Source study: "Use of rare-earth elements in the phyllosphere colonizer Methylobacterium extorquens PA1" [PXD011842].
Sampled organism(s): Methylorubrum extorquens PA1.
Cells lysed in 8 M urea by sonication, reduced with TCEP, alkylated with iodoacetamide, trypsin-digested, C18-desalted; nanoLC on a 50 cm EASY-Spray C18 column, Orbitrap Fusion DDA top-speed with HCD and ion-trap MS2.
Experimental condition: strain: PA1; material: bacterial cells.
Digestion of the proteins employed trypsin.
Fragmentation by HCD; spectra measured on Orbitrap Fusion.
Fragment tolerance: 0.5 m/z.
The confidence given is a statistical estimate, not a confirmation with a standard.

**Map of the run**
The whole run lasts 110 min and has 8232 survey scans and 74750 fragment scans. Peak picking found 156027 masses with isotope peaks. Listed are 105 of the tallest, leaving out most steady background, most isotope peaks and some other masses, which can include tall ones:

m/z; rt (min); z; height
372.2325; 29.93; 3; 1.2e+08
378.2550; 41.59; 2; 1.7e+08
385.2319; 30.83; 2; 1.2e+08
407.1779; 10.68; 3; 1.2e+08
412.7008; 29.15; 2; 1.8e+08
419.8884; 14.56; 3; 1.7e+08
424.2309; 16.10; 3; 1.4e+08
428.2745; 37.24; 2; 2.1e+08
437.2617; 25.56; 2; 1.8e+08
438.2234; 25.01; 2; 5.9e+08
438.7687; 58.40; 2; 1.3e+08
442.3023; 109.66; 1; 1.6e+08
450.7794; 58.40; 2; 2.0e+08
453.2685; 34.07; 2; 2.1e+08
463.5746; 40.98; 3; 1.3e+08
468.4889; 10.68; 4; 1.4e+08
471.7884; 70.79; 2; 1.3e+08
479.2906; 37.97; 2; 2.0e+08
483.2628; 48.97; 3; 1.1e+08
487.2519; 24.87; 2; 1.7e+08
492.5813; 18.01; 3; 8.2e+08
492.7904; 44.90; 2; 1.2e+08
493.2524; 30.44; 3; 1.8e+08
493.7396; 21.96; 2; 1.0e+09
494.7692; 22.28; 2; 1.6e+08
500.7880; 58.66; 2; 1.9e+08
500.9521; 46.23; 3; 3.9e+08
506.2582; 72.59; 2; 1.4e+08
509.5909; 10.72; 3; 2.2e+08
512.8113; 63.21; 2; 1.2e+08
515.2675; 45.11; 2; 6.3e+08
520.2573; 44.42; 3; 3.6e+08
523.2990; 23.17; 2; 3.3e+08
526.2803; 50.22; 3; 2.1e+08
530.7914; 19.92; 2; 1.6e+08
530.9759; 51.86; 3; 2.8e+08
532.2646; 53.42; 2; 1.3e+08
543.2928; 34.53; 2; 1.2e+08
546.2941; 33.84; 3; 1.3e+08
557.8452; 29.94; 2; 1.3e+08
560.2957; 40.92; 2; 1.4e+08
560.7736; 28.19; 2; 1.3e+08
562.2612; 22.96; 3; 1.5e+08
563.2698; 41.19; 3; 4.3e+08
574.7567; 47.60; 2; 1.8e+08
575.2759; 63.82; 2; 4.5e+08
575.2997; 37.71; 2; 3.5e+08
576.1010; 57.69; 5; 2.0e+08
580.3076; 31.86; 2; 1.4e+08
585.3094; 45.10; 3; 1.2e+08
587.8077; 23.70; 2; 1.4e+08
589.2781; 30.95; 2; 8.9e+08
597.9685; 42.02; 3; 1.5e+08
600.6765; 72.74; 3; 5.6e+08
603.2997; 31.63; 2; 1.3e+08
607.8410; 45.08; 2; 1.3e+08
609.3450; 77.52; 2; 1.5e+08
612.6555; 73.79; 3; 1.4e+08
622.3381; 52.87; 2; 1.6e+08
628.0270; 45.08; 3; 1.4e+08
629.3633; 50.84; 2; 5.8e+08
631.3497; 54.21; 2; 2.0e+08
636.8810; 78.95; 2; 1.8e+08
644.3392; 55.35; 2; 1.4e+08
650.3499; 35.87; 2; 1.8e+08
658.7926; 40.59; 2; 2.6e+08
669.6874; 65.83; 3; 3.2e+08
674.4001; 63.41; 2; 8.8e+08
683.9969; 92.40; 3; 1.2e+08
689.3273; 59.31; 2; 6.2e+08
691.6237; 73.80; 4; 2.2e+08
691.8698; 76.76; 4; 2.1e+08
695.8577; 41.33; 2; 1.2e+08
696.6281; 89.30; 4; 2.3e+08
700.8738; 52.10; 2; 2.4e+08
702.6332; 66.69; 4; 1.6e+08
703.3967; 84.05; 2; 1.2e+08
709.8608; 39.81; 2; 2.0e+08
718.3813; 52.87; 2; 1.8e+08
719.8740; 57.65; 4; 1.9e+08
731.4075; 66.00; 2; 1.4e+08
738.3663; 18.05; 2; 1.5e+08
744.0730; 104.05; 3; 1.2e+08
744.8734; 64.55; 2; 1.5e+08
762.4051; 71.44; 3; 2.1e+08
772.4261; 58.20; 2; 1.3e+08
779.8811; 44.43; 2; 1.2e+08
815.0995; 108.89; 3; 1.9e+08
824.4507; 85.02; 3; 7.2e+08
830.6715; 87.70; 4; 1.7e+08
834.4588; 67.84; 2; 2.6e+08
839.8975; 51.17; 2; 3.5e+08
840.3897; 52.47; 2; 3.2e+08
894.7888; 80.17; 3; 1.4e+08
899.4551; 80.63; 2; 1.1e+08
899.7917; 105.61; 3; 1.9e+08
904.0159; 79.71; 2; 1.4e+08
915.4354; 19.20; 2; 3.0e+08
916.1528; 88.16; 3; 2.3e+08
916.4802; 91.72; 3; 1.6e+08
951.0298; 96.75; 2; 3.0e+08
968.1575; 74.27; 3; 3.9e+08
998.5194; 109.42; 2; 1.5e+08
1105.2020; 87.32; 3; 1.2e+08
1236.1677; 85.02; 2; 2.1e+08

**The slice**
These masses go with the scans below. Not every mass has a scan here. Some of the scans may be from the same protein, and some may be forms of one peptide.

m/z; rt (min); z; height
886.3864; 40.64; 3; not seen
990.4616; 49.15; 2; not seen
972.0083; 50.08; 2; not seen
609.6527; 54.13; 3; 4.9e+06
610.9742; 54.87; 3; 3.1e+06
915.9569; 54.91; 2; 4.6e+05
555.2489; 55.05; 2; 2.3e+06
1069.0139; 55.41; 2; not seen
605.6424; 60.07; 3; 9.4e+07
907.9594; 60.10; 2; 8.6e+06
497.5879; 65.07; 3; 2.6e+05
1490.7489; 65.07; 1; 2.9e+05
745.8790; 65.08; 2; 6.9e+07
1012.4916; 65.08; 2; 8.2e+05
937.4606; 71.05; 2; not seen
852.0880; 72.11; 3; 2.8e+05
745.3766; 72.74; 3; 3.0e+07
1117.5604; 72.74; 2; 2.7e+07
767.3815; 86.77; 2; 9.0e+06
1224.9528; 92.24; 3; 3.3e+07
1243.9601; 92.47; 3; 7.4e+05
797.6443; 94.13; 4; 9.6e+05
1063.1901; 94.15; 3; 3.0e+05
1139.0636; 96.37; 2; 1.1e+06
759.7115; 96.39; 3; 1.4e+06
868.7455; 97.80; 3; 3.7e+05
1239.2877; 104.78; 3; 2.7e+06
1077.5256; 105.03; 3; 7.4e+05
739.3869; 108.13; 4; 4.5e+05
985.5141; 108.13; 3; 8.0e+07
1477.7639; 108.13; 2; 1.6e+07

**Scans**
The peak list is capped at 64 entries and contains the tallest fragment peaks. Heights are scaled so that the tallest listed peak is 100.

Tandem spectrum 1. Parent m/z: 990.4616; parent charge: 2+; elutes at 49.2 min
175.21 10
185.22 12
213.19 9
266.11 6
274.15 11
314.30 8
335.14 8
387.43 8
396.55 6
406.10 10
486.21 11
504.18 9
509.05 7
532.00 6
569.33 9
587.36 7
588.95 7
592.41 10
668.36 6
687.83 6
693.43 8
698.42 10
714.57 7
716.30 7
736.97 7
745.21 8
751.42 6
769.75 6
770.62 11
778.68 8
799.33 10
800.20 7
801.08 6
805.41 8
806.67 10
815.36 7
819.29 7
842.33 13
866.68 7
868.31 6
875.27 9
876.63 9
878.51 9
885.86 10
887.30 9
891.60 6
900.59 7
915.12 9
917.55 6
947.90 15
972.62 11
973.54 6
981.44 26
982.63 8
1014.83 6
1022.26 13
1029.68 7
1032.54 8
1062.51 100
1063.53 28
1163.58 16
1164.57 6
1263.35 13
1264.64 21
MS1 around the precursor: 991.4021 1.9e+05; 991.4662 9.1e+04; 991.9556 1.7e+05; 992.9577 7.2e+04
Explained peaks: 175.21 is y1 | 335.14 is y2 | 406.10 is y3 | 592.41 is y4 | 693.43 is y5 | 878.51 is y8 | 1062.51 is y10 | 532.00 is y10++ | 1163.58 is y11 | 1264.64 is y12 | 805.41 is y15++ | 213.19 is b2 | 314.30 is b3 | 486.21 is b5 | 587.36 is b6 | 716.30 is b7 | 569.33 is b6-H2O | 698.42 is b7-H2O | 799.33 is b8-H2O | 900.59 is b9-H2O | 185.22 is a2 | 981.44 is parent-H2O++ | 1063.53 is y10 iso1 | 1164.57 is y11 iso1
Proposed sequence: VLTGDTETTPSGGATWAC[Carbamidomethyl]R - 0.99
Protein: Xanthine dehydrogenase family protein (KEC54_07245, A0AAX3WIM0, Methylorubrum extorquens)

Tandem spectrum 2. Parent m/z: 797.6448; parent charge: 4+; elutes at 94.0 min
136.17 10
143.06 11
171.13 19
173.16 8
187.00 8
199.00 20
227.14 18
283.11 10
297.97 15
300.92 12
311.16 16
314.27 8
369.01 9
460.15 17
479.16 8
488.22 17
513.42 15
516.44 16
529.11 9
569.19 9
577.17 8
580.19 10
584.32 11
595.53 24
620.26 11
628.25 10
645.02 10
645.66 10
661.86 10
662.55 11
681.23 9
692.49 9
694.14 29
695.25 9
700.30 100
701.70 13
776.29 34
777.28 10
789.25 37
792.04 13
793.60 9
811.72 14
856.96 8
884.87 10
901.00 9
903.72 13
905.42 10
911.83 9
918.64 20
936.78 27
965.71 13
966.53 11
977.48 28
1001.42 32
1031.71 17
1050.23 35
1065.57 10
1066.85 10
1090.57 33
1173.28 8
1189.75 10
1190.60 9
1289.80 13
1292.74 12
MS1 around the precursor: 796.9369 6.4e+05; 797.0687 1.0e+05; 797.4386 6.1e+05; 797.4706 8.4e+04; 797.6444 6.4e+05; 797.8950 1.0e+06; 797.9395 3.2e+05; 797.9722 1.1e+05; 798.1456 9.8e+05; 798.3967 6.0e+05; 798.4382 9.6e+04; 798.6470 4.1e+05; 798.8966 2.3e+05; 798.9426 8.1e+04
Explained peaks: 789.25 is y7 | 918.64 is y8 | 1031.71 is y9 | 516.44 is y9++ | 1189.75 is y11 | 645.02 is y12++ | 792.04 is y14++ | 901.00 is y16++ | 936.78 is y17++ | 1001.42 is y18++ | 700.30 is y19+++ | 776.29 is y21+++ | 171.13 is b2 | 584.32 is b6 | 977.48 is b9 | 1090.57 is b10 | 884.87 is b16++ | 143.06 is a2 | 136.17 is immonium Y
Proposed sequence: GLVEGKYDDLPEAAFYMVGTIEDAQEKAK - 0.99
Protein: ATP synthase subunit beta (atpD, A0A1S1P256, Methylorubrum extorquens)

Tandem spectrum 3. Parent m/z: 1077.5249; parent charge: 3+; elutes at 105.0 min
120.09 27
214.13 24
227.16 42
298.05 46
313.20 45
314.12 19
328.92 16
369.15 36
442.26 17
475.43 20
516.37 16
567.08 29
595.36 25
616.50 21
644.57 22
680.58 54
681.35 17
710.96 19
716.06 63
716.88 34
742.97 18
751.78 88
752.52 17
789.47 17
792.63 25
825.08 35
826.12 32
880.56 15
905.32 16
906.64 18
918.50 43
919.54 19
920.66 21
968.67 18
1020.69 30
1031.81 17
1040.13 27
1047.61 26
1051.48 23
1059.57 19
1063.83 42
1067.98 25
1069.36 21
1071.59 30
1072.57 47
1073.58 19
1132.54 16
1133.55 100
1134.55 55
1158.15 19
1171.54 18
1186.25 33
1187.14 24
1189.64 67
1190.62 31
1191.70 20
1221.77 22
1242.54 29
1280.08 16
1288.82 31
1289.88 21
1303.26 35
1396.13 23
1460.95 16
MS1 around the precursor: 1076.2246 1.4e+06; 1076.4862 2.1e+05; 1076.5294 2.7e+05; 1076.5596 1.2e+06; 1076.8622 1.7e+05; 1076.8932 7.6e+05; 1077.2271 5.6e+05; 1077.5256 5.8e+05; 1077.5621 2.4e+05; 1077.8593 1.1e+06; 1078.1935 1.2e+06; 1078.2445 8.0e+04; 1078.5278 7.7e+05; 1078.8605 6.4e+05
Compared with scan 2, the neutral mass is about 43.00 Da heavier. Shared peaks include scan 2's y7, y8, y9++ and y11. Shifted by that mass, divided by the ion's charge: scan 2's b2 to 214.13, b10 to 1133.55, b16++ to 906.64.
Explained peaks: 475.43 is y4 | 789.47 is y7 | 918.50 is y8 | 516.37 is y9++ | 1132.54 is y10 | 1189.64 is y11 | 1288.82 is y12 | 214.13 is b2 | 313.20 is b3 | 442.26 is b4 | 1133.55 is b10 | 680.58 is b12++ | 716.06 is b13++ | 751.78 is b14++ | 825.08 is b15++ | 906.64 is b16++ | 1221.77 is b22++ | 1171.54 is y11-H2O | 567.08 is y10++ or b10++ | 1071.59 is parent-H2O+++ | 120.09 is immonium F | 919.54 is y8 iso1 | 1134.55 is b10 iso1 | 1190.62 is y11 iso1 | 1289.88 is y12 iso1
Proposed sequence: [Carbamyl]-GLVEGKYDDLPEAAFYMVGTIEDAQEKAK - 0.85
Protein: ATP synthase subunit beta (atpD, A0A1S1P256, Methylorubrum extorquens)

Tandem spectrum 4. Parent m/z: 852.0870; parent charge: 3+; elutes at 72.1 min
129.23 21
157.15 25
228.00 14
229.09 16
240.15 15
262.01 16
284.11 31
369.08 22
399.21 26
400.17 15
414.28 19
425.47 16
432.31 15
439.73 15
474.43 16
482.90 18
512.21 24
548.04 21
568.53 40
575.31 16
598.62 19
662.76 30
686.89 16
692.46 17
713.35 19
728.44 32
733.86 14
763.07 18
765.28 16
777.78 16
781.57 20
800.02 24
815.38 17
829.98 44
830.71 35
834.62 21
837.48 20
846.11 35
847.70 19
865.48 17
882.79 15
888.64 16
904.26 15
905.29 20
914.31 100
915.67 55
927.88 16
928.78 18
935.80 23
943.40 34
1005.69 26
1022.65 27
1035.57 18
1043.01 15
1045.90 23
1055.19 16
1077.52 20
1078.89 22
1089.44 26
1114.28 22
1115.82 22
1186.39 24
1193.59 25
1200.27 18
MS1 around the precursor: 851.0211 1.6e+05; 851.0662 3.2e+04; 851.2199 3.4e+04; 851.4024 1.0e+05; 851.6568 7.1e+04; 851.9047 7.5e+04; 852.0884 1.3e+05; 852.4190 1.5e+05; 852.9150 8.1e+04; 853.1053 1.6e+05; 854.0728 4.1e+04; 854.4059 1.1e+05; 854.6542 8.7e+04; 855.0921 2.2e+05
Explained peaks: 262.01 is y2 | 781.57 is y15++ | 829.98 is y16++ | 865.48 is y17++ | 914.31 is y18++ | 1078.89 is y21++ | 1193.59 is y23++ | 284.11 is b3 | 399.21 is b4 | 512.21 is b5 | 728.44 is b7 | 568.53 is b12++ | 157.15 is y1-H2O
Proposed sequence: PADDLTDPAPAASFAHLDATTTLSR - 0.70
Protein: ATP synthase subunit beta (atpD, A0A1S1P256, Methylorubrum extorquens), if the peptide is right

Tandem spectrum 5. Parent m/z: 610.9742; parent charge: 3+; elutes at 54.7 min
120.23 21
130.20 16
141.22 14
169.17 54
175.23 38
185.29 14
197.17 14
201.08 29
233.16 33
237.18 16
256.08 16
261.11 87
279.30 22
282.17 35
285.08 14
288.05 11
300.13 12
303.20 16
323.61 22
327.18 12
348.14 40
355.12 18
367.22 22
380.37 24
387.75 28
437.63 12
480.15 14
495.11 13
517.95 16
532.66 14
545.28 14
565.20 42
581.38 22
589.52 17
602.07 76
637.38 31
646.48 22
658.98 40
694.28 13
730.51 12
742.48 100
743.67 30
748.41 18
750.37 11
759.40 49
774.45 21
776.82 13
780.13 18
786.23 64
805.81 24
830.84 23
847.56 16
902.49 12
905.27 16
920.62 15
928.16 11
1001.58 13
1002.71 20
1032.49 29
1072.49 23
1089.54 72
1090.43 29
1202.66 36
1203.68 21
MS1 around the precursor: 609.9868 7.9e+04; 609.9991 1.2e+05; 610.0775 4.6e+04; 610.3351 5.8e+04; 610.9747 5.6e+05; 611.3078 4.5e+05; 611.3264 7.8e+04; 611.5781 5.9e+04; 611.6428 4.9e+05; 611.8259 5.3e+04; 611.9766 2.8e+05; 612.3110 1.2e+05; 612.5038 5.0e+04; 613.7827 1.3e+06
Explained peaks: 175.23 is y1 | 637.38 is y5 | 774.45 is y6 | 387.75 is y6++ | 1032.49 is y8 | 1089.54 is y9 | 545.28 is y9++ | 1202.66 is y10 | 602.07 is y10++ | 786.23 is y14++ | 261.11 is b2 | 348.14 is b3 | 1072.49 is y9-NH3 | 233.16 is a2 | 742.48 is b7 or y13++ | 1090.43 is y9 iso1 | 1203.68 is y10 iso1
Proposed sequence: M[Oxidation]LSPAILGEEHYEVAR - 0.99
Protein: ATP synthase subunit beta (atpD, A0A1S1P256, Methylorubrum extorquens)

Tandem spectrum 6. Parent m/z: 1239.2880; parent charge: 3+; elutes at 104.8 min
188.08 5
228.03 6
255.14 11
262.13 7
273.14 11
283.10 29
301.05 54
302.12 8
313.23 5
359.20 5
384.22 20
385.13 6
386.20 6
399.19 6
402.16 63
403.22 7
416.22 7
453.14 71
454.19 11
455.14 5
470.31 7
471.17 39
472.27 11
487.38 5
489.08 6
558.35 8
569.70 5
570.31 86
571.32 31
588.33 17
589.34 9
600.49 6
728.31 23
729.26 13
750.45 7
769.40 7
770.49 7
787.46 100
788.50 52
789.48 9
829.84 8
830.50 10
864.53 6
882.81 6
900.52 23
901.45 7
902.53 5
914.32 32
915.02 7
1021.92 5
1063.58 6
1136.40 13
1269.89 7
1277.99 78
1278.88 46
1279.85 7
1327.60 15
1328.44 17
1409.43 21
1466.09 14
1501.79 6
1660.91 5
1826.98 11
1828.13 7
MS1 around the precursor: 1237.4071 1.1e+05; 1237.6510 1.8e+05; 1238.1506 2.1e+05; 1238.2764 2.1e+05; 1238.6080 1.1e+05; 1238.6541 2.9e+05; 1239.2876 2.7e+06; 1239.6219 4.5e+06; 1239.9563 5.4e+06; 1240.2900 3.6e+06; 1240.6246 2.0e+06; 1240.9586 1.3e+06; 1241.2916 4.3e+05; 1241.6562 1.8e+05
Explained peaks: 262.13 is y2 | 864.53 is y8 | 829.84 is y16++ | 1826.98 is y18 | 914.32 is y18++ | 1021.92 is y20++ | 1136.40 is y22++ | 1277.99 is y25++ | 1327.60 is y26++ | 188.08 is b2 | 301.05 is b3 | 402.16 is b4 | 588.33 is b6 | 787.46 is b8 | 900.52 is b9 | 1063.58 is b10 | 283.10 is b3-H2O | 384.22 is b4-H2O | 471.17 is b5-H2O | 570.31 is b6-H2O | 769.40 is b8-H2O | 273.14 is a3 | 385.13 is b4-H2O iso1 | 403.22 is b4 iso1 | 472.27 is b5-H2O iso1 | 571.32 is b6-H2O iso1 | 788.50 is b8 iso1 | 901.45 is b9 iso1 | 1828.13 is y18 iso1
Proposed sequence: [Carbamyl]-GSITSVQAIYVPADDLTDPAPAASFAHLDATTTLSR - 0.40
Protein: ATP synthase subunit beta (atpD, A0A1S1P256, Methylorubrum extorquens), if the peptide is right

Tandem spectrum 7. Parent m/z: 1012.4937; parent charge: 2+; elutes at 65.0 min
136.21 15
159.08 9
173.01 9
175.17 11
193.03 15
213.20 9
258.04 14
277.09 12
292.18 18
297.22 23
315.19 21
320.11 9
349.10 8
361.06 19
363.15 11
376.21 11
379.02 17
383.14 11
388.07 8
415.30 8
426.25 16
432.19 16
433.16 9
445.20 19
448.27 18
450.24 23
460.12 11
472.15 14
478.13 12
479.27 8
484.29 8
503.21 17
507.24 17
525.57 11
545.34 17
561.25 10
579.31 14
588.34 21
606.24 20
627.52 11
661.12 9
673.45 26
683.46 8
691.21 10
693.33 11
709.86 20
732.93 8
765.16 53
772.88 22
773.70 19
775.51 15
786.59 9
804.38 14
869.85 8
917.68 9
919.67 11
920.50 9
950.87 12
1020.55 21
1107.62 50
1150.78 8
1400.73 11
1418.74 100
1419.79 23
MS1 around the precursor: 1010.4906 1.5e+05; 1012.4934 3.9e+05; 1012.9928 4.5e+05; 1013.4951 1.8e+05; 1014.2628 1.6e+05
Explained peaks: 175.17 is y1 | 432.19 is y3 | 545.34 is y4 | 673.45 is y6 | 1020.55 is y9 | 1107.62 is y10 | 1418.74 is y13 | 709.86 is y13++ | 159.08 is b2 | 258.04 is b3 | 315.19 is b4 | 478.13 is b5 | 606.24 is b6 | 415.30 is y3-NH3 | 1400.73 is y13-H2O | 765.16 is y14-H2O++ | 297.22 is b4-H2O | 588.34 is b6-H2O | 450.24 is a5 | 804.38 is b8 or y7 | 136.21 is immonium Y | 1419.79 is y13 iso1
Proposed sequence: SAVGYQPTLSTDMGALQER - 0.99
Protein: ATP synthase subunit beta (atpD, A0A1S1P256, Methylorubrum extorquens)

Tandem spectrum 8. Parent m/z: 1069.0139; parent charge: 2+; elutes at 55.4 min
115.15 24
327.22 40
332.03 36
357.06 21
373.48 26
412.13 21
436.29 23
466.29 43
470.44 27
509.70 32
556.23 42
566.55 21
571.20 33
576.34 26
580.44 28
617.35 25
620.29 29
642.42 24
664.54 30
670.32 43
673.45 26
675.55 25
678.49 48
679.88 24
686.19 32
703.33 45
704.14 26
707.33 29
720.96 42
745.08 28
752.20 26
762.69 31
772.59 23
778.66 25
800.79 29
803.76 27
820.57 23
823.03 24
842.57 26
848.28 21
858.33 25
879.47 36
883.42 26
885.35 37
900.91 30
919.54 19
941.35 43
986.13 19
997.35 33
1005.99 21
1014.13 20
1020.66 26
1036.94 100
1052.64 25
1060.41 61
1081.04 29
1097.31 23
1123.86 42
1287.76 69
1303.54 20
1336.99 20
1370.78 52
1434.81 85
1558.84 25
Explained peaks: 673.45 is y6 | 820.57 is y7 | 1036.94 is y9 | 1123.86 is y10 | 1434.81 is y13 | 1020.66 is y19++ | 703.33 is b7 | 800.79 is b8 | 675.55 is a7 | 772.59 is a8 | 1060.41 is parent-H2O++ | 704.14 is b7 iso1
Proposed sequence: PSAVGYQPTLSTDM[Oxidation]GALQER - 0.75
Protein: ATP synthase subunit beta (atpD, A0A1S1P256, Methylorubrum extorquens), if the peptide is right

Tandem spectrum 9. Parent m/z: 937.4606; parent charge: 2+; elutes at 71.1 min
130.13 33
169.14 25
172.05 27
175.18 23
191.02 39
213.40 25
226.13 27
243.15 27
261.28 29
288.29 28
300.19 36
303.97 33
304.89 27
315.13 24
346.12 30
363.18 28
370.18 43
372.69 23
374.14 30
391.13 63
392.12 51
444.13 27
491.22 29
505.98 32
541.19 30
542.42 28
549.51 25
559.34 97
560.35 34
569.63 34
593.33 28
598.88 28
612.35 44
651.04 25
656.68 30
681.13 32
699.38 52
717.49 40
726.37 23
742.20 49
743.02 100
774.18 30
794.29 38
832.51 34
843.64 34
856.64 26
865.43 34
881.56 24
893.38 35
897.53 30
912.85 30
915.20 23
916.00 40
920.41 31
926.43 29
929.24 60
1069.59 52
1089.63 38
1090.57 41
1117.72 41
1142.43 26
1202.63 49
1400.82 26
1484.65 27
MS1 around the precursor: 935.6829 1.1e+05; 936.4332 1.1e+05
Against scan 5, the neutral mass is about 43.01 Da heavier. The peaks in common include that scan's y1, y6, y9 and y10. Shifted by that mass: scan 5's b2 to 303.97, b3 to 391.13.
Explained peaks: 175.18 is y1 | 774.18 is y6 | 1089.63 is y9 | 1202.63 is y10 | 191.02 is b1 | 303.97 is b2 | 391.13 is b3 | 559.34 is b5 | 1400.82 is b12 | 541.19 is b5-H2O | 363.18 is a3 | 560.35 is b5 iso1
Proposed sequence: [Carbamyl]-M[Oxidation]LSPAILGEEHYEVAR - 0.90
Protein: ATP synthase subunit beta (atpD, A0A1S1P256, Methylorubrum extorquens)

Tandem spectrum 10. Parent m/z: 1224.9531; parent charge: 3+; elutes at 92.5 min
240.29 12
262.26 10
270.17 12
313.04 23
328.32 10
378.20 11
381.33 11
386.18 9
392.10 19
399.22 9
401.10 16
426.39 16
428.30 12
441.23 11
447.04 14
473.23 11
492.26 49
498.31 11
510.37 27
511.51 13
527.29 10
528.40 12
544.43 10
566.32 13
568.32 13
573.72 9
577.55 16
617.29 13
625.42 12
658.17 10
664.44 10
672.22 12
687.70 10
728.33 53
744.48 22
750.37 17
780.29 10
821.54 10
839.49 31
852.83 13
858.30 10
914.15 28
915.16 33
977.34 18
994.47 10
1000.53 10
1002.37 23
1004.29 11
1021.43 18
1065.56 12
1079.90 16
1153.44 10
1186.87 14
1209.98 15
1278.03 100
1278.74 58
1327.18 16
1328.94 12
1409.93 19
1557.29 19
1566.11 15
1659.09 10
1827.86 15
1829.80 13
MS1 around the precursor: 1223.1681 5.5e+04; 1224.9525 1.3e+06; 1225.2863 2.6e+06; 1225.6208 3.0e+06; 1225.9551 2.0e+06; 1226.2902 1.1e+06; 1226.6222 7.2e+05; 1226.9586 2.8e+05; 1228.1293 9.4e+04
Explained peaks: 262.26 is y2 | 577.55 is y5 | 1659.09 is y16 | 914.15 is y18++ | 1278.03 is y25++ | 1327.18 is y26++ | 744.48 is b8 | 240.29 is b3-H2O | 428.30 is b5-H2O | 527.29 is b6-H2O | 839.49 is b9-H2O | 915.16 is b18-H2O++ | 977.34 is y28+++ or y9
Proposed sequence: GSITSVQAIYVPADDLTDPAPAASFAHLDATTTLSR - 0.60
Protein: ATP synthase subunit beta (atpD, A0A1S1P256, Methylorubrum extorquens), if the peptide is right

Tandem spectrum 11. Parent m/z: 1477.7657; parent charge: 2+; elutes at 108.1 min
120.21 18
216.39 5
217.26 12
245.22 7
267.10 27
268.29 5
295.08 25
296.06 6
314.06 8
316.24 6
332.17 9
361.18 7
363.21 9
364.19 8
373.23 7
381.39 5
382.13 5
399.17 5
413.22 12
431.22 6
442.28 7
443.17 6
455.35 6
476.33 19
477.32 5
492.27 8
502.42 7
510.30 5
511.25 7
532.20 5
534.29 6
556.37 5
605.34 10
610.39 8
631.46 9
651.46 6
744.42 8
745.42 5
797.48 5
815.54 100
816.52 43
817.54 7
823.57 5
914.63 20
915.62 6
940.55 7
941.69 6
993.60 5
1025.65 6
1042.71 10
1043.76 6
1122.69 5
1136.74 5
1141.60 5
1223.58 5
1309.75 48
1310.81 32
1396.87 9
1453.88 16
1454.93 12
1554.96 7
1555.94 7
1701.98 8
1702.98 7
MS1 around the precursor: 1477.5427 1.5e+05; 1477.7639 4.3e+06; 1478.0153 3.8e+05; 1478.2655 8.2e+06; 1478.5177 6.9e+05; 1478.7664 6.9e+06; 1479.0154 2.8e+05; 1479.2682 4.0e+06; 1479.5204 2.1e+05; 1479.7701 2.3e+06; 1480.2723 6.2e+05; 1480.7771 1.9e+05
Explained peaks: 361.18 is y3 | 476.33 is y4 | 605.34 is y5 | 815.54 is y7 | 914.63 is y8 | 1042.71 is y9 | 1309.75 is y12 | 1396.87 is y13 | 1453.88 is y14 | 1554.96 is y15 | 1701.98 is y16 | 295.08 is b2 | 382.13 is b3 | 510.30 is b4 | 940.55 is b8 | 797.48 is y7-H2O | 1025.65 is y9-NH3 | 492.27 is b4-H2O | 823.57 is b7-H2O | 993.60 is b9-H2O | 1122.69 is b10-H2O | 267.10 is a2 | 477.32 is y4 iso1 | 816.52 is y7 iso1 | 915.62 is y8 iso1 | 1043.76 is y9 iso1 | 1310.81 is y12 iso1 | 1454.93 is y14 iso1 | 1555.94 is y15 iso1 | 1702.98 is y16 iso1
Proposed sequence: FFSQPFSVAEIFTGSPGIQVPLEDTIK - 0.99
Protein: ATP synthase subunit beta (atpD, A0A1S1P256, Methylorubrum extorquens)

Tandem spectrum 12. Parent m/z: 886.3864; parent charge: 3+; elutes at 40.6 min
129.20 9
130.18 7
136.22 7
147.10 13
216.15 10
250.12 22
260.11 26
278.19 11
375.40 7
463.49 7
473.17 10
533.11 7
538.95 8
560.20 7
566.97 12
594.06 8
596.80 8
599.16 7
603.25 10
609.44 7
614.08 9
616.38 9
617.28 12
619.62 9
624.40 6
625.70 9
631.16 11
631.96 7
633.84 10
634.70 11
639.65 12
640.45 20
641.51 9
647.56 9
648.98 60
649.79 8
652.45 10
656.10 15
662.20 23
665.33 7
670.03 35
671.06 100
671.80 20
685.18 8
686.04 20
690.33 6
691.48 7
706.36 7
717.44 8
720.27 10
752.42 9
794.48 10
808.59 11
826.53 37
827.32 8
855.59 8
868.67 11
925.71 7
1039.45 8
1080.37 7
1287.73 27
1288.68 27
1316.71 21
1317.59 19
Explained peaks: none made
Proposed sequence: no peptide assigned

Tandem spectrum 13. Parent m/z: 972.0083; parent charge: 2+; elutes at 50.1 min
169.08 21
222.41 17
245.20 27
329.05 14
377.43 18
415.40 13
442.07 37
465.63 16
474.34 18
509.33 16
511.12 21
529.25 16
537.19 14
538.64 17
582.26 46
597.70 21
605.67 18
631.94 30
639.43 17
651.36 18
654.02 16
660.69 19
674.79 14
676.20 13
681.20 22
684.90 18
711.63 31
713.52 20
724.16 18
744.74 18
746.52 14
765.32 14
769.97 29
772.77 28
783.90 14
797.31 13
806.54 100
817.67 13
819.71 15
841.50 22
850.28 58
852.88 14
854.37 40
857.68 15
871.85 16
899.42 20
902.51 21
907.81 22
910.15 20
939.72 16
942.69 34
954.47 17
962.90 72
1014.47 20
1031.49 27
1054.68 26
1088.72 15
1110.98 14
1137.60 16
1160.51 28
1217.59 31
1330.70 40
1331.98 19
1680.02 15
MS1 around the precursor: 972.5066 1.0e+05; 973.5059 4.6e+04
Explained peaks: 902.51 is y7 | 1031.49 is y8 | 1160.51 is y9 | 1217.59 is y10 | 1330.70 is y11 | 806.54 is y14++ | 850.28 is y15++ | 245.20 is b2 | 1014.47 is y8-NH3 | 713.52 is y12-H2O++ | 765.32 is y6 or b8-H2O | 962.90 is parent-H2O++
Proposed sequence: MLSPAILGEEHYEVARK - 0.99
Protein: ATP synthase subunit beta (atpD, A0A1S1P256, Methylorubrum extorquens)

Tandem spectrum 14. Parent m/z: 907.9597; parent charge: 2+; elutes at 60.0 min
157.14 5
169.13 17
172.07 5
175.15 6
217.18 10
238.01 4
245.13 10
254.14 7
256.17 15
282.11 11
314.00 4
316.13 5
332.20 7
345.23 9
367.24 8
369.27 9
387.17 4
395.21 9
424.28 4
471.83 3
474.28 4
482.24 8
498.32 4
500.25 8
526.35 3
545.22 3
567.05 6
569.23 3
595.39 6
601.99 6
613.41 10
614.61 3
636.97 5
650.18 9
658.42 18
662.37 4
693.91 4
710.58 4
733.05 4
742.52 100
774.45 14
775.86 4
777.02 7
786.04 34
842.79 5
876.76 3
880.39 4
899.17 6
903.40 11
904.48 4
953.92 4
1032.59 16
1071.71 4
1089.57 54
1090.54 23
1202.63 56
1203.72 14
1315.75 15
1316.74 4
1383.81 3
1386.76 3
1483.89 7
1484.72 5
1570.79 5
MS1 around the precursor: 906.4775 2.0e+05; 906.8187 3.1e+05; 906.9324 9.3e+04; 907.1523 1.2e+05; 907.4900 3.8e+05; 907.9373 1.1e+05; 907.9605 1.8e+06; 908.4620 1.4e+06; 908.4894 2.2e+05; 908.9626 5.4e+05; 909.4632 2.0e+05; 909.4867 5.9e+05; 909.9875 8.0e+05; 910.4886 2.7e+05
Relative to scan 5, the neutral mass is about 16.00 Da lighter. Shared peaks include scan 5's y1, y6, y8, y9, y9++, y10, y10++ and y14++. Moved by the same mass: that scan's b2 to 245.13, b3 to 332.20.
Explained peaks: 175.15 is y1 | 345.23 is y3 | 474.28 is y4 | 774.45 is y6 | 903.40 is y7 | 1032.59 is y8 | 1089.57 is y9 | 545.22 is y9++ | 1202.63 is y10 | 601.99 is y10++ | 1315.75 is y11 | 658.42 is y11++ | 1386.76 is y12 | 693.91 is y12++ | 1483.89 is y13 | 742.52 is y13++ | 1570.79 is y14 | 786.04 is y14++ | 245.13 is b2 | 332.20 is b3 | 500.25 is b5 | 613.41 is b6 | 157.14 is y1-H2O | 482.24 is b5-H2O | 595.39 is b6-H2O | 217.18 is a2 | 899.17 is parent-H2O++ | 904.48 is y7 iso1 | 1090.54 is y9 iso1 | 1203.72 is y10 iso1 | 1316.74 is y11 iso1 | 1484.72 is y13 iso1
Proposed sequence: MLSPAILGEEHYEVAR - 0.99
Protein: ATP synthase subunit beta (atpD, A0A1S1P256, Methylorubrum extorquens)

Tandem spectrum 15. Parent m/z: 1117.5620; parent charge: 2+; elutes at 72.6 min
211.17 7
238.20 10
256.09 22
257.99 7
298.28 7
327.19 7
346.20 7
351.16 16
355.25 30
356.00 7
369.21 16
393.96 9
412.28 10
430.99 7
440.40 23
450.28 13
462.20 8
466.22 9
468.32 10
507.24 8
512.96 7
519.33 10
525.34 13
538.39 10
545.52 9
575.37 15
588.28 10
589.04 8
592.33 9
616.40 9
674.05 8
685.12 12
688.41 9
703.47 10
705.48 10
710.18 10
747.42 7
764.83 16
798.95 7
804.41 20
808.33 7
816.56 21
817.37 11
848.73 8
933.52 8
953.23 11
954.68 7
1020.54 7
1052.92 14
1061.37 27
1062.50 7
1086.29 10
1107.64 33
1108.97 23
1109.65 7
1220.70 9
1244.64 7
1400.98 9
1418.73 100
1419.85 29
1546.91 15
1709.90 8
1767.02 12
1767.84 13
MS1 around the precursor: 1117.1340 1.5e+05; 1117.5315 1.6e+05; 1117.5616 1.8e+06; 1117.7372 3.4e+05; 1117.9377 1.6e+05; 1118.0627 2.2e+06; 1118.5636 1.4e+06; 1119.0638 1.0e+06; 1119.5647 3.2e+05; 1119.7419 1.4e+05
Against scan 7, this peptide measures about 210.14 Da heavier. The peaks in common include that scan's y4, y9, y10, y13 and y13++. Moved by the same mass: scan 7's b2 to 369.21 (b4 here), b3 to 468.32 (b5 here), b4 to 525.34 (b6 here), b5 to 688.41 (b7 here), b6 to 816.56 (b8 here).
Explained peaks: 545.52 is y4 | 616.40 is y5 | 804.41 is y7 | 1020.54 is y9 | 1107.64 is y10 | 1220.70 is y11 | 1418.73 is y13 | 710.18 is y13++ | 1546.91 is y14 | 1709.90 is y15 | 1767.02 is y16 | 933.52 is y17++ | 1061.37 is y20++ | 211.17 is b2 | 298.28 is b3 | 369.21 is b4 | 468.32 is b5 | 525.34 is b6 | 688.41 is b7 | 816.56 is b8 | 351.16 is b4-H2O | 450.28 is b5-H2O | 507.24 is b6-H2O | 1109.65 is b11-H2O | 440.40 is a5 | 1108.97 is parent-H2O++ | 817.37 is b8 iso1 | 1419.85 is y13 iso1 | 1767.84 is y16 iso1
Proposed sequence: IPSAVGYQPTLSTDMGALQER - 0.99
Protein: ATP synthase subunit beta (atpD, A0A1S1P256, Methylorubrum extorquens)

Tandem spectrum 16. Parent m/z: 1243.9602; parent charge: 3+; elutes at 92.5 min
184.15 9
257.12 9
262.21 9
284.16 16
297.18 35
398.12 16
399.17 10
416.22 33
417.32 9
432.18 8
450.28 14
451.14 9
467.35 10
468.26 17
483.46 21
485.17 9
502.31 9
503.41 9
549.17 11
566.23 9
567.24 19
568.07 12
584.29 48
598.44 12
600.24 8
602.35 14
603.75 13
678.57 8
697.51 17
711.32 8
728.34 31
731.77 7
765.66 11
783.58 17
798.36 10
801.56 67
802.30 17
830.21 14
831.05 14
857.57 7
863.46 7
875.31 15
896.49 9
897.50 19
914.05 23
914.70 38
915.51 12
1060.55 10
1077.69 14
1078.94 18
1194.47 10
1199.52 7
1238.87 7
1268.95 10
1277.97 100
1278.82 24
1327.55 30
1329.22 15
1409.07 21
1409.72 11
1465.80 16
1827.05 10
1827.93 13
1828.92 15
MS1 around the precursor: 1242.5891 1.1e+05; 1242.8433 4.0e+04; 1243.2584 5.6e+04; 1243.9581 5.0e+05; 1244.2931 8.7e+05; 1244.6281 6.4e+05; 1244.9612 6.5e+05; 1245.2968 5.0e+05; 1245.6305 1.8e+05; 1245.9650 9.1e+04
Explained peaks: 262.21 is y2 | 678.57 is y6 | 830.21 is y16++ | 1827.05 is y18 | 914.05 is y18++ | 1078.94 is y21++ | 1277.97 is y25++ | 1327.55 is y26++ | 1409.07 is y27++ | 416.22 is b4 | 503.41 is b5 | 602.35 is b6 | 801.56 is b8 | 1077.69 is b10 | 1199.52 is b24++ | 184.15 is b2-H2O | 297.18 is b3-H2O | 398.12 is b4-H2O | 485.17 is b5-H2O | 584.29 is b6-H2O | 783.58 is b8-H2O | 896.49 is b9-H2O | 897.50 is b9-NH3 | 1060.55 is b10-NH3 | 417.32 is b4 iso1 | 1827.93 is y18 iso1
Proposed sequence: [Carbamidomethyl]-GSITSVQAIYVPADDLTDPAPAASFAHLDATTTLSR - 0.35
Protein: ATP synthase subunit beta (atpD, A0A1S1P256, Methylorubrum extorquens), if the peptide is right

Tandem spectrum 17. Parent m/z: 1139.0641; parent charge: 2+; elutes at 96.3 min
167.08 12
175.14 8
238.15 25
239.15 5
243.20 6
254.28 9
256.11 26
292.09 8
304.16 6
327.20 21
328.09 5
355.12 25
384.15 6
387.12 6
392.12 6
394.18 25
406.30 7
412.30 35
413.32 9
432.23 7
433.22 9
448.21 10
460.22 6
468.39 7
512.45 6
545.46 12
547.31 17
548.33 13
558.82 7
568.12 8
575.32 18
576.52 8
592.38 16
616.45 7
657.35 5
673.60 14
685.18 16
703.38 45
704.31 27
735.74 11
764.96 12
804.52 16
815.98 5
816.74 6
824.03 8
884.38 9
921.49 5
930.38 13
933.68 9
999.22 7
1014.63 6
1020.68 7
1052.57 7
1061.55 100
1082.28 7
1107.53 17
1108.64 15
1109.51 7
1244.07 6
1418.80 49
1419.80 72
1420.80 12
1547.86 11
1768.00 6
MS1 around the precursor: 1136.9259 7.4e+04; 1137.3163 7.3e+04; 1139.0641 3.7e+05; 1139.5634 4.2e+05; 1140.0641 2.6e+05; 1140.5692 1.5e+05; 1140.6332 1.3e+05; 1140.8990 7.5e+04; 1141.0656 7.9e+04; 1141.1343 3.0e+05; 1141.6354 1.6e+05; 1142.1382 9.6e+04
Against scan 15, this peptide measures about 43.00 Da heavier. Shared peaks include scan 15's y4, y5, y7, y9, y10, y13 and y17++. Moved by the same mass: that scan's b2 to 254.28, b4 to 412.30.
Explained peaks: 175.14 is y1 | 304.16 is y2 | 432.23 is y3 | 545.46 is y4 | 616.45 is y5 | 673.60 is y6 | 804.52 is y7 | 1020.68 is y9 | 1107.53 is y10 | 1418.80 is y13 | 884.38 is y16++ | 933.68 is y17++ | 254.28 is b2 | 412.30 is b4 | 764.96 is y14-H2O++ | 394.18 is b4-H2O | 703.38 is a7 | 413.32 is b4 iso1 | 1108.64 is y10 iso1
Proposed sequence: [Carbamyl]-IPSAVGYQPTLSTDMGALQER - 0.85
Protein: ATP synthase subunit beta (atpD, A0A1S1P256, Methylorubrum extorquens)

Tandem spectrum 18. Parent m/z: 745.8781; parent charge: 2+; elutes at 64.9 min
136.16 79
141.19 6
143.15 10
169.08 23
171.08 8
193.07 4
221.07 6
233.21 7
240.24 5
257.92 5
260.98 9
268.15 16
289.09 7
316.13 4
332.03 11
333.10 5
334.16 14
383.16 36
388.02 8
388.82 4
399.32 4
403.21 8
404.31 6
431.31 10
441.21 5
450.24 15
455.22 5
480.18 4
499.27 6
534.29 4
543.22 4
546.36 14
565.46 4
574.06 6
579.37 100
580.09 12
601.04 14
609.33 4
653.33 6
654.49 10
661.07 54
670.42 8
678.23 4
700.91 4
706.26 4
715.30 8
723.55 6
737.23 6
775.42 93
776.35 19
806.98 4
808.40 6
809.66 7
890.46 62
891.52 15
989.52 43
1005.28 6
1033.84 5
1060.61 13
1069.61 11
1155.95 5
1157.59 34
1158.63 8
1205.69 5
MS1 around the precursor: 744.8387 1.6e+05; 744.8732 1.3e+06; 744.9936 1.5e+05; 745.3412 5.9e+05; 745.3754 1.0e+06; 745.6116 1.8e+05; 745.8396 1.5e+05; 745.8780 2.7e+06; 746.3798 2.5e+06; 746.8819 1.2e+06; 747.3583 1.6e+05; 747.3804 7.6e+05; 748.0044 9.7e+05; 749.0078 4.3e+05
Explained peaks: 450.24 is y4 | 678.23 is y6 | 775.42 is y7 | 890.46 is y8 | 989.52 is y9 | 1060.61 is y10 | 1157.59 is y11 | 579.37 is y11++ | 661.07 is y12++ | 171.08 is b2 | 334.16 is b3 | 431.31 is b4 | 316.13 is b3-H2O | 143.15 is a2 | 403.21 is a4 | 136.16 is immonium Y | 776.35 is y7 iso1 | 891.52 is y8 iso1 | 1158.63 is y11 iso1
Proposed sequence: GIYPAVDPLDSTSR - 0.99
Protein: ATP synthase subunit beta (atpD, A0A1S1P256, Methylorubrum extorquens)

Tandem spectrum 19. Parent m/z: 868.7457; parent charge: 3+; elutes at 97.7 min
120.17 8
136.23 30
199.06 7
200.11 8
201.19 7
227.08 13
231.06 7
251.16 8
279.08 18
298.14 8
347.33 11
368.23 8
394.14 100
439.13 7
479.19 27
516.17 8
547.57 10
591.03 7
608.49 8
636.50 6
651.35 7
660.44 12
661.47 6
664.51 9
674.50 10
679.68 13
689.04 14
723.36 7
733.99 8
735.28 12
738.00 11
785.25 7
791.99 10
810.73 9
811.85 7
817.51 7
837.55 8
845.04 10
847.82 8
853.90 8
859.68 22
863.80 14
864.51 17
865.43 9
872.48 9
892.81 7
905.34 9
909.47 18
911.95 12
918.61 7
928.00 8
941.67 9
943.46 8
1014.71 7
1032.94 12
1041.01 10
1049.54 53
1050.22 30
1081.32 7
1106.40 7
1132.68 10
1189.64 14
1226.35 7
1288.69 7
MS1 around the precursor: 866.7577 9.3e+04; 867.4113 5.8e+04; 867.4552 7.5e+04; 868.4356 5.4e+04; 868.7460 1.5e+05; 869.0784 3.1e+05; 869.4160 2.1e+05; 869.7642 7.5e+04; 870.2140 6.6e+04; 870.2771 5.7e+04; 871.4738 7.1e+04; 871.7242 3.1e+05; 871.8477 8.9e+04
Compared with scan 2, the neutral mass is about 583.33 Da lighter. The peaks in common include that scan's y8, y11 and y14++. Moved by the same mass: that scan's b9 to 394.14 (b3 here).
Explained peaks: 674.50 is y6 | 918.61 is y8 | 1132.68 is y10 | 1189.64 is y11 | 1288.69 is y12 | 791.99 is y14++ | 1049.54 is y19++ | 1106.40 is y20++ | 738.00 is y20+++ | 279.08 is b2 | 394.14 is b3 | 200.11 is y2-H2O | 251.16 is a2 | 479.19 is a4 | 1041.01 is y19-NH3++ or y19-H2O++ | 120.17 is immonium F | 136.23 is immonium Y
Proposed sequence: YDDLPEAAFYMVGTIEDAQEKAK - 0.99
Protein: ATP synthase subunit beta (atpD, A0A1S1P256, Methylorubrum extorquens)

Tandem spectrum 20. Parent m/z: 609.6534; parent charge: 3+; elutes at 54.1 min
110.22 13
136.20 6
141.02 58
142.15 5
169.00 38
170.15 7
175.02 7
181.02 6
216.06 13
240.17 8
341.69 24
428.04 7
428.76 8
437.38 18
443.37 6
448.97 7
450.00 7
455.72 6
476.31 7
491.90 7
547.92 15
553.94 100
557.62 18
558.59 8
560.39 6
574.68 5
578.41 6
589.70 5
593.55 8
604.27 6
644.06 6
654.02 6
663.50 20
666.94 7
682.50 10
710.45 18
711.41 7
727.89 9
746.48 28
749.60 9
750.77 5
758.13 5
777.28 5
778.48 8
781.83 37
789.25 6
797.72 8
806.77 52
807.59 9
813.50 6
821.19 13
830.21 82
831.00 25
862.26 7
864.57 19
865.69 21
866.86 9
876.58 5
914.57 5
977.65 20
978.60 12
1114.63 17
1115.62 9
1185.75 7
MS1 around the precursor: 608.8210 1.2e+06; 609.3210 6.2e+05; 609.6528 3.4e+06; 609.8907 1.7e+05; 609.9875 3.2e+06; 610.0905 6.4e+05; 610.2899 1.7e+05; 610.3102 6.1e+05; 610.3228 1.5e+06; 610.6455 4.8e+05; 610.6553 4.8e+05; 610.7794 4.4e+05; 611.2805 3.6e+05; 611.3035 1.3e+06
Explained peaks: 476.31 is y4 | 749.60 is y7 | 864.57 is y8 | 977.65 is y9 | 1114.63 is y10 | 1185.75 is y11 | 593.55 is y11++ | 666.94 is y12++ | 710.45 is y13++ | 781.83 is y15++ | 830.21 is y16++ | 553.94 is y16+++ | 865.69 is y17++ | 169.00 is b2 | 560.39 is y5-NH3 | 821.19 is y16-H2O++ | 141.02 is a2 | 110.22 is immonium H | 750.77 is y7 iso1 | 978.60 is y9 iso1 | 1115.62 is y10 iso1
Proposed sequence: PAPAASFAHLDATTTLSR - 0.99
Protein: ATP synthase subunit beta (atpD, A0A1S1P256, Methylorubrum extorquens)

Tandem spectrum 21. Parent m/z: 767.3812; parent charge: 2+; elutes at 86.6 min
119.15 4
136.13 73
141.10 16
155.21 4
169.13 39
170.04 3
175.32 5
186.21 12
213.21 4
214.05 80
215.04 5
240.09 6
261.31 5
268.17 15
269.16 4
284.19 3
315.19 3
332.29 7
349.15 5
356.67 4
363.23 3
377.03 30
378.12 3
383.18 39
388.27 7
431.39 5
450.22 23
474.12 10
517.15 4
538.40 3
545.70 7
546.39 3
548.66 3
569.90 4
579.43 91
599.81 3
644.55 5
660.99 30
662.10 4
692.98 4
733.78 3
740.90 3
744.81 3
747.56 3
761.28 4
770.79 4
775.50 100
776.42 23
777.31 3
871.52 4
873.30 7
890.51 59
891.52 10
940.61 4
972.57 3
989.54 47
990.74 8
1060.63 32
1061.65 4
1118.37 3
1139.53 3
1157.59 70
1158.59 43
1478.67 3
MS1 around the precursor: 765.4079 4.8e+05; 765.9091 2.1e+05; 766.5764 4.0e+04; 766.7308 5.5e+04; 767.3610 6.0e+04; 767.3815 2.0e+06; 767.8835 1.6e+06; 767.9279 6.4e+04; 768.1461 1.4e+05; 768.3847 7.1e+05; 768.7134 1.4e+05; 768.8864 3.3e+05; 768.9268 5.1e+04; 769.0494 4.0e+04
Relative to scan 18, this peptide measures about 43.01 Da heavier. Recurring here: scan 18's y4, y7, y8, y9, y10, y11, y11++ and y12++. Shifted by that mass: that scan's b2 to 214.05, b3 to 377.03, b4 to 474.12.
Explained peaks: 175.32 is y1 | 363.23 is y3 | 450.22 is y4 | 775.50 is y7 | 388.27 is y7++ | 890.51 is y8 | 989.54 is y9 | 1060.63 is y10 | 1157.59 is y11 | 579.43 is y11++ | 660.99 is y12++ | 214.05 is b2 | 377.03 is b3 | 474.12 is b4 | 644.55 is b6 | 873.30 is y8-NH3 | 972.57 is y9-NH3 | 1139.53 is y11-H2O | 186.21 is a2 | 349.15 is a3 | 136.13 is immonium Y | 378.12 is b3 iso1 | 776.42 is y7 iso1 | 891.52 is y8 iso1 | 990.74 is y9 iso1 | 1061.65 is y10 iso1 | 1158.59 is y11 iso1
Proposed sequence: [Carbamyl]-GIYPAVDPLDSTSR - 0.85
Protein: ATP synthase subunit beta (atpD, A0A1S1P256, Methylorubrum extorquens)

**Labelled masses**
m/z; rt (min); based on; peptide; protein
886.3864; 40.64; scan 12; unknown; -
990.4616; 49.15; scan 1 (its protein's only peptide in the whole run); VLTGDTETTPSGGATWAC[Carbamidomethyl]R; Xanthine dehydrogenase family protein (A0AAX3WIM0) (rests on one peptide)
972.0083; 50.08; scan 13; MLSPAILGEEHYEVARK; atpD
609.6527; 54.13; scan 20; PAPAASFAHLDATTTLSR; atpD
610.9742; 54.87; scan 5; M[Oxidation]LSPAILGEEHYEVAR; atpD
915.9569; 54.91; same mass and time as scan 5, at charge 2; M[Oxidation]LSPAILGEEHYEVAR; atpD
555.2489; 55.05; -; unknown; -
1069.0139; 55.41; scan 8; PSAVGYQPTLSTDM[Oxidation]GALQER (uncertain); atpD, if the peptide is right
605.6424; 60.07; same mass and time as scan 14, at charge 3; MLSPAILGEEHYEVAR; atpD
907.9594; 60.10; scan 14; MLSPAILGEEHYEVAR; atpD
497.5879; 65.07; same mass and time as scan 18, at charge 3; GIYPAVDPLDSTSR; atpD
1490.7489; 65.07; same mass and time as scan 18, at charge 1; GIYPAVDPLDSTSR; atpD
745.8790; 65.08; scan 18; GIYPAVDPLDSTSR; atpD
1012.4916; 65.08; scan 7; SAVGYQPTLSTDMGALQER; atpD
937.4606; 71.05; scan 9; [Carbamyl]-M[Oxidation]LSPAILGEEHYEVAR; atpD
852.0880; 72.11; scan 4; PADDLTDPAPAASFAHLDATTTLSR (uncertain); atpD, if the peptide is right
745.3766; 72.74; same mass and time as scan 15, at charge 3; IPSAVGYQPTLSTDMGALQER; atpD
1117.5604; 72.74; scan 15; IPSAVGYQPTLSTDMGALQER; atpD
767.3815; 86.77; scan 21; [Carbamyl]-GIYPAVDPLDSTSR; atpD
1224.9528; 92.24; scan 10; GSITSVQAIYVPADDLTDPAPAASFAHLDATTTLSR (uncertain); atpD, if the peptide is right
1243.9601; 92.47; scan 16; [Carbamidomethyl]-GSITSVQAIYVPADDLTDPAPAASFAHLDATTTLSR (only a guess); atpD, if the peptide is right
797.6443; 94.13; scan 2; GLVEGKYDDLPEAAFYMVGTIEDAQEKAK; atpD
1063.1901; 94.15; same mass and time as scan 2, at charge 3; GLVEGKYDDLPEAAFYMVGTIEDAQEKAK; atpD
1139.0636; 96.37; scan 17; [Carbamyl]-IPSAVGYQPTLSTDMGALQER; atpD
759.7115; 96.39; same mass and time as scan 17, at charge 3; [Carbamyl]-IPSAVGYQPTLSTDMGALQER; atpD
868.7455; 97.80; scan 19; YDDLPEAAFYMVGTIEDAQEKAK; atpD
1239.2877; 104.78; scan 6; [Carbamyl]-GSITSVQAIYVPADDLTDPAPAASFAHLDATTTLSR (only a guess); atpD, if the peptide is right
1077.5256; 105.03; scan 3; [Carbamyl]-GLVEGKYDDLPEAAFYMVGTIEDAQEKAK; atpD
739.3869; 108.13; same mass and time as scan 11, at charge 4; FFSQPFSVAEIFTGSPGIQVPLEDTIK; atpD
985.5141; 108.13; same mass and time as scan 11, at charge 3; FFSQPFSVAEIFTGSPGIQVPLEDTIK; atpD
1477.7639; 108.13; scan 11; FFSQPFSVAEIFTGSPGIQVPLEDTIK; atpD

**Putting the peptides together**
- Scans 2, 3, 5, 7, 9, 11, 13, 14, 15, 17, 18, 19, 20 and 21: 9 peptides of ATP synthase subunit beta (atpD, A0A1S1P256, Methylorubrum extorquens). These scans cover residues 284-304, 329-346, 352-382, 422-448 and 452-480 of its 485 residues. Scans 4, 6, 8, 10 and 16 may belong here too.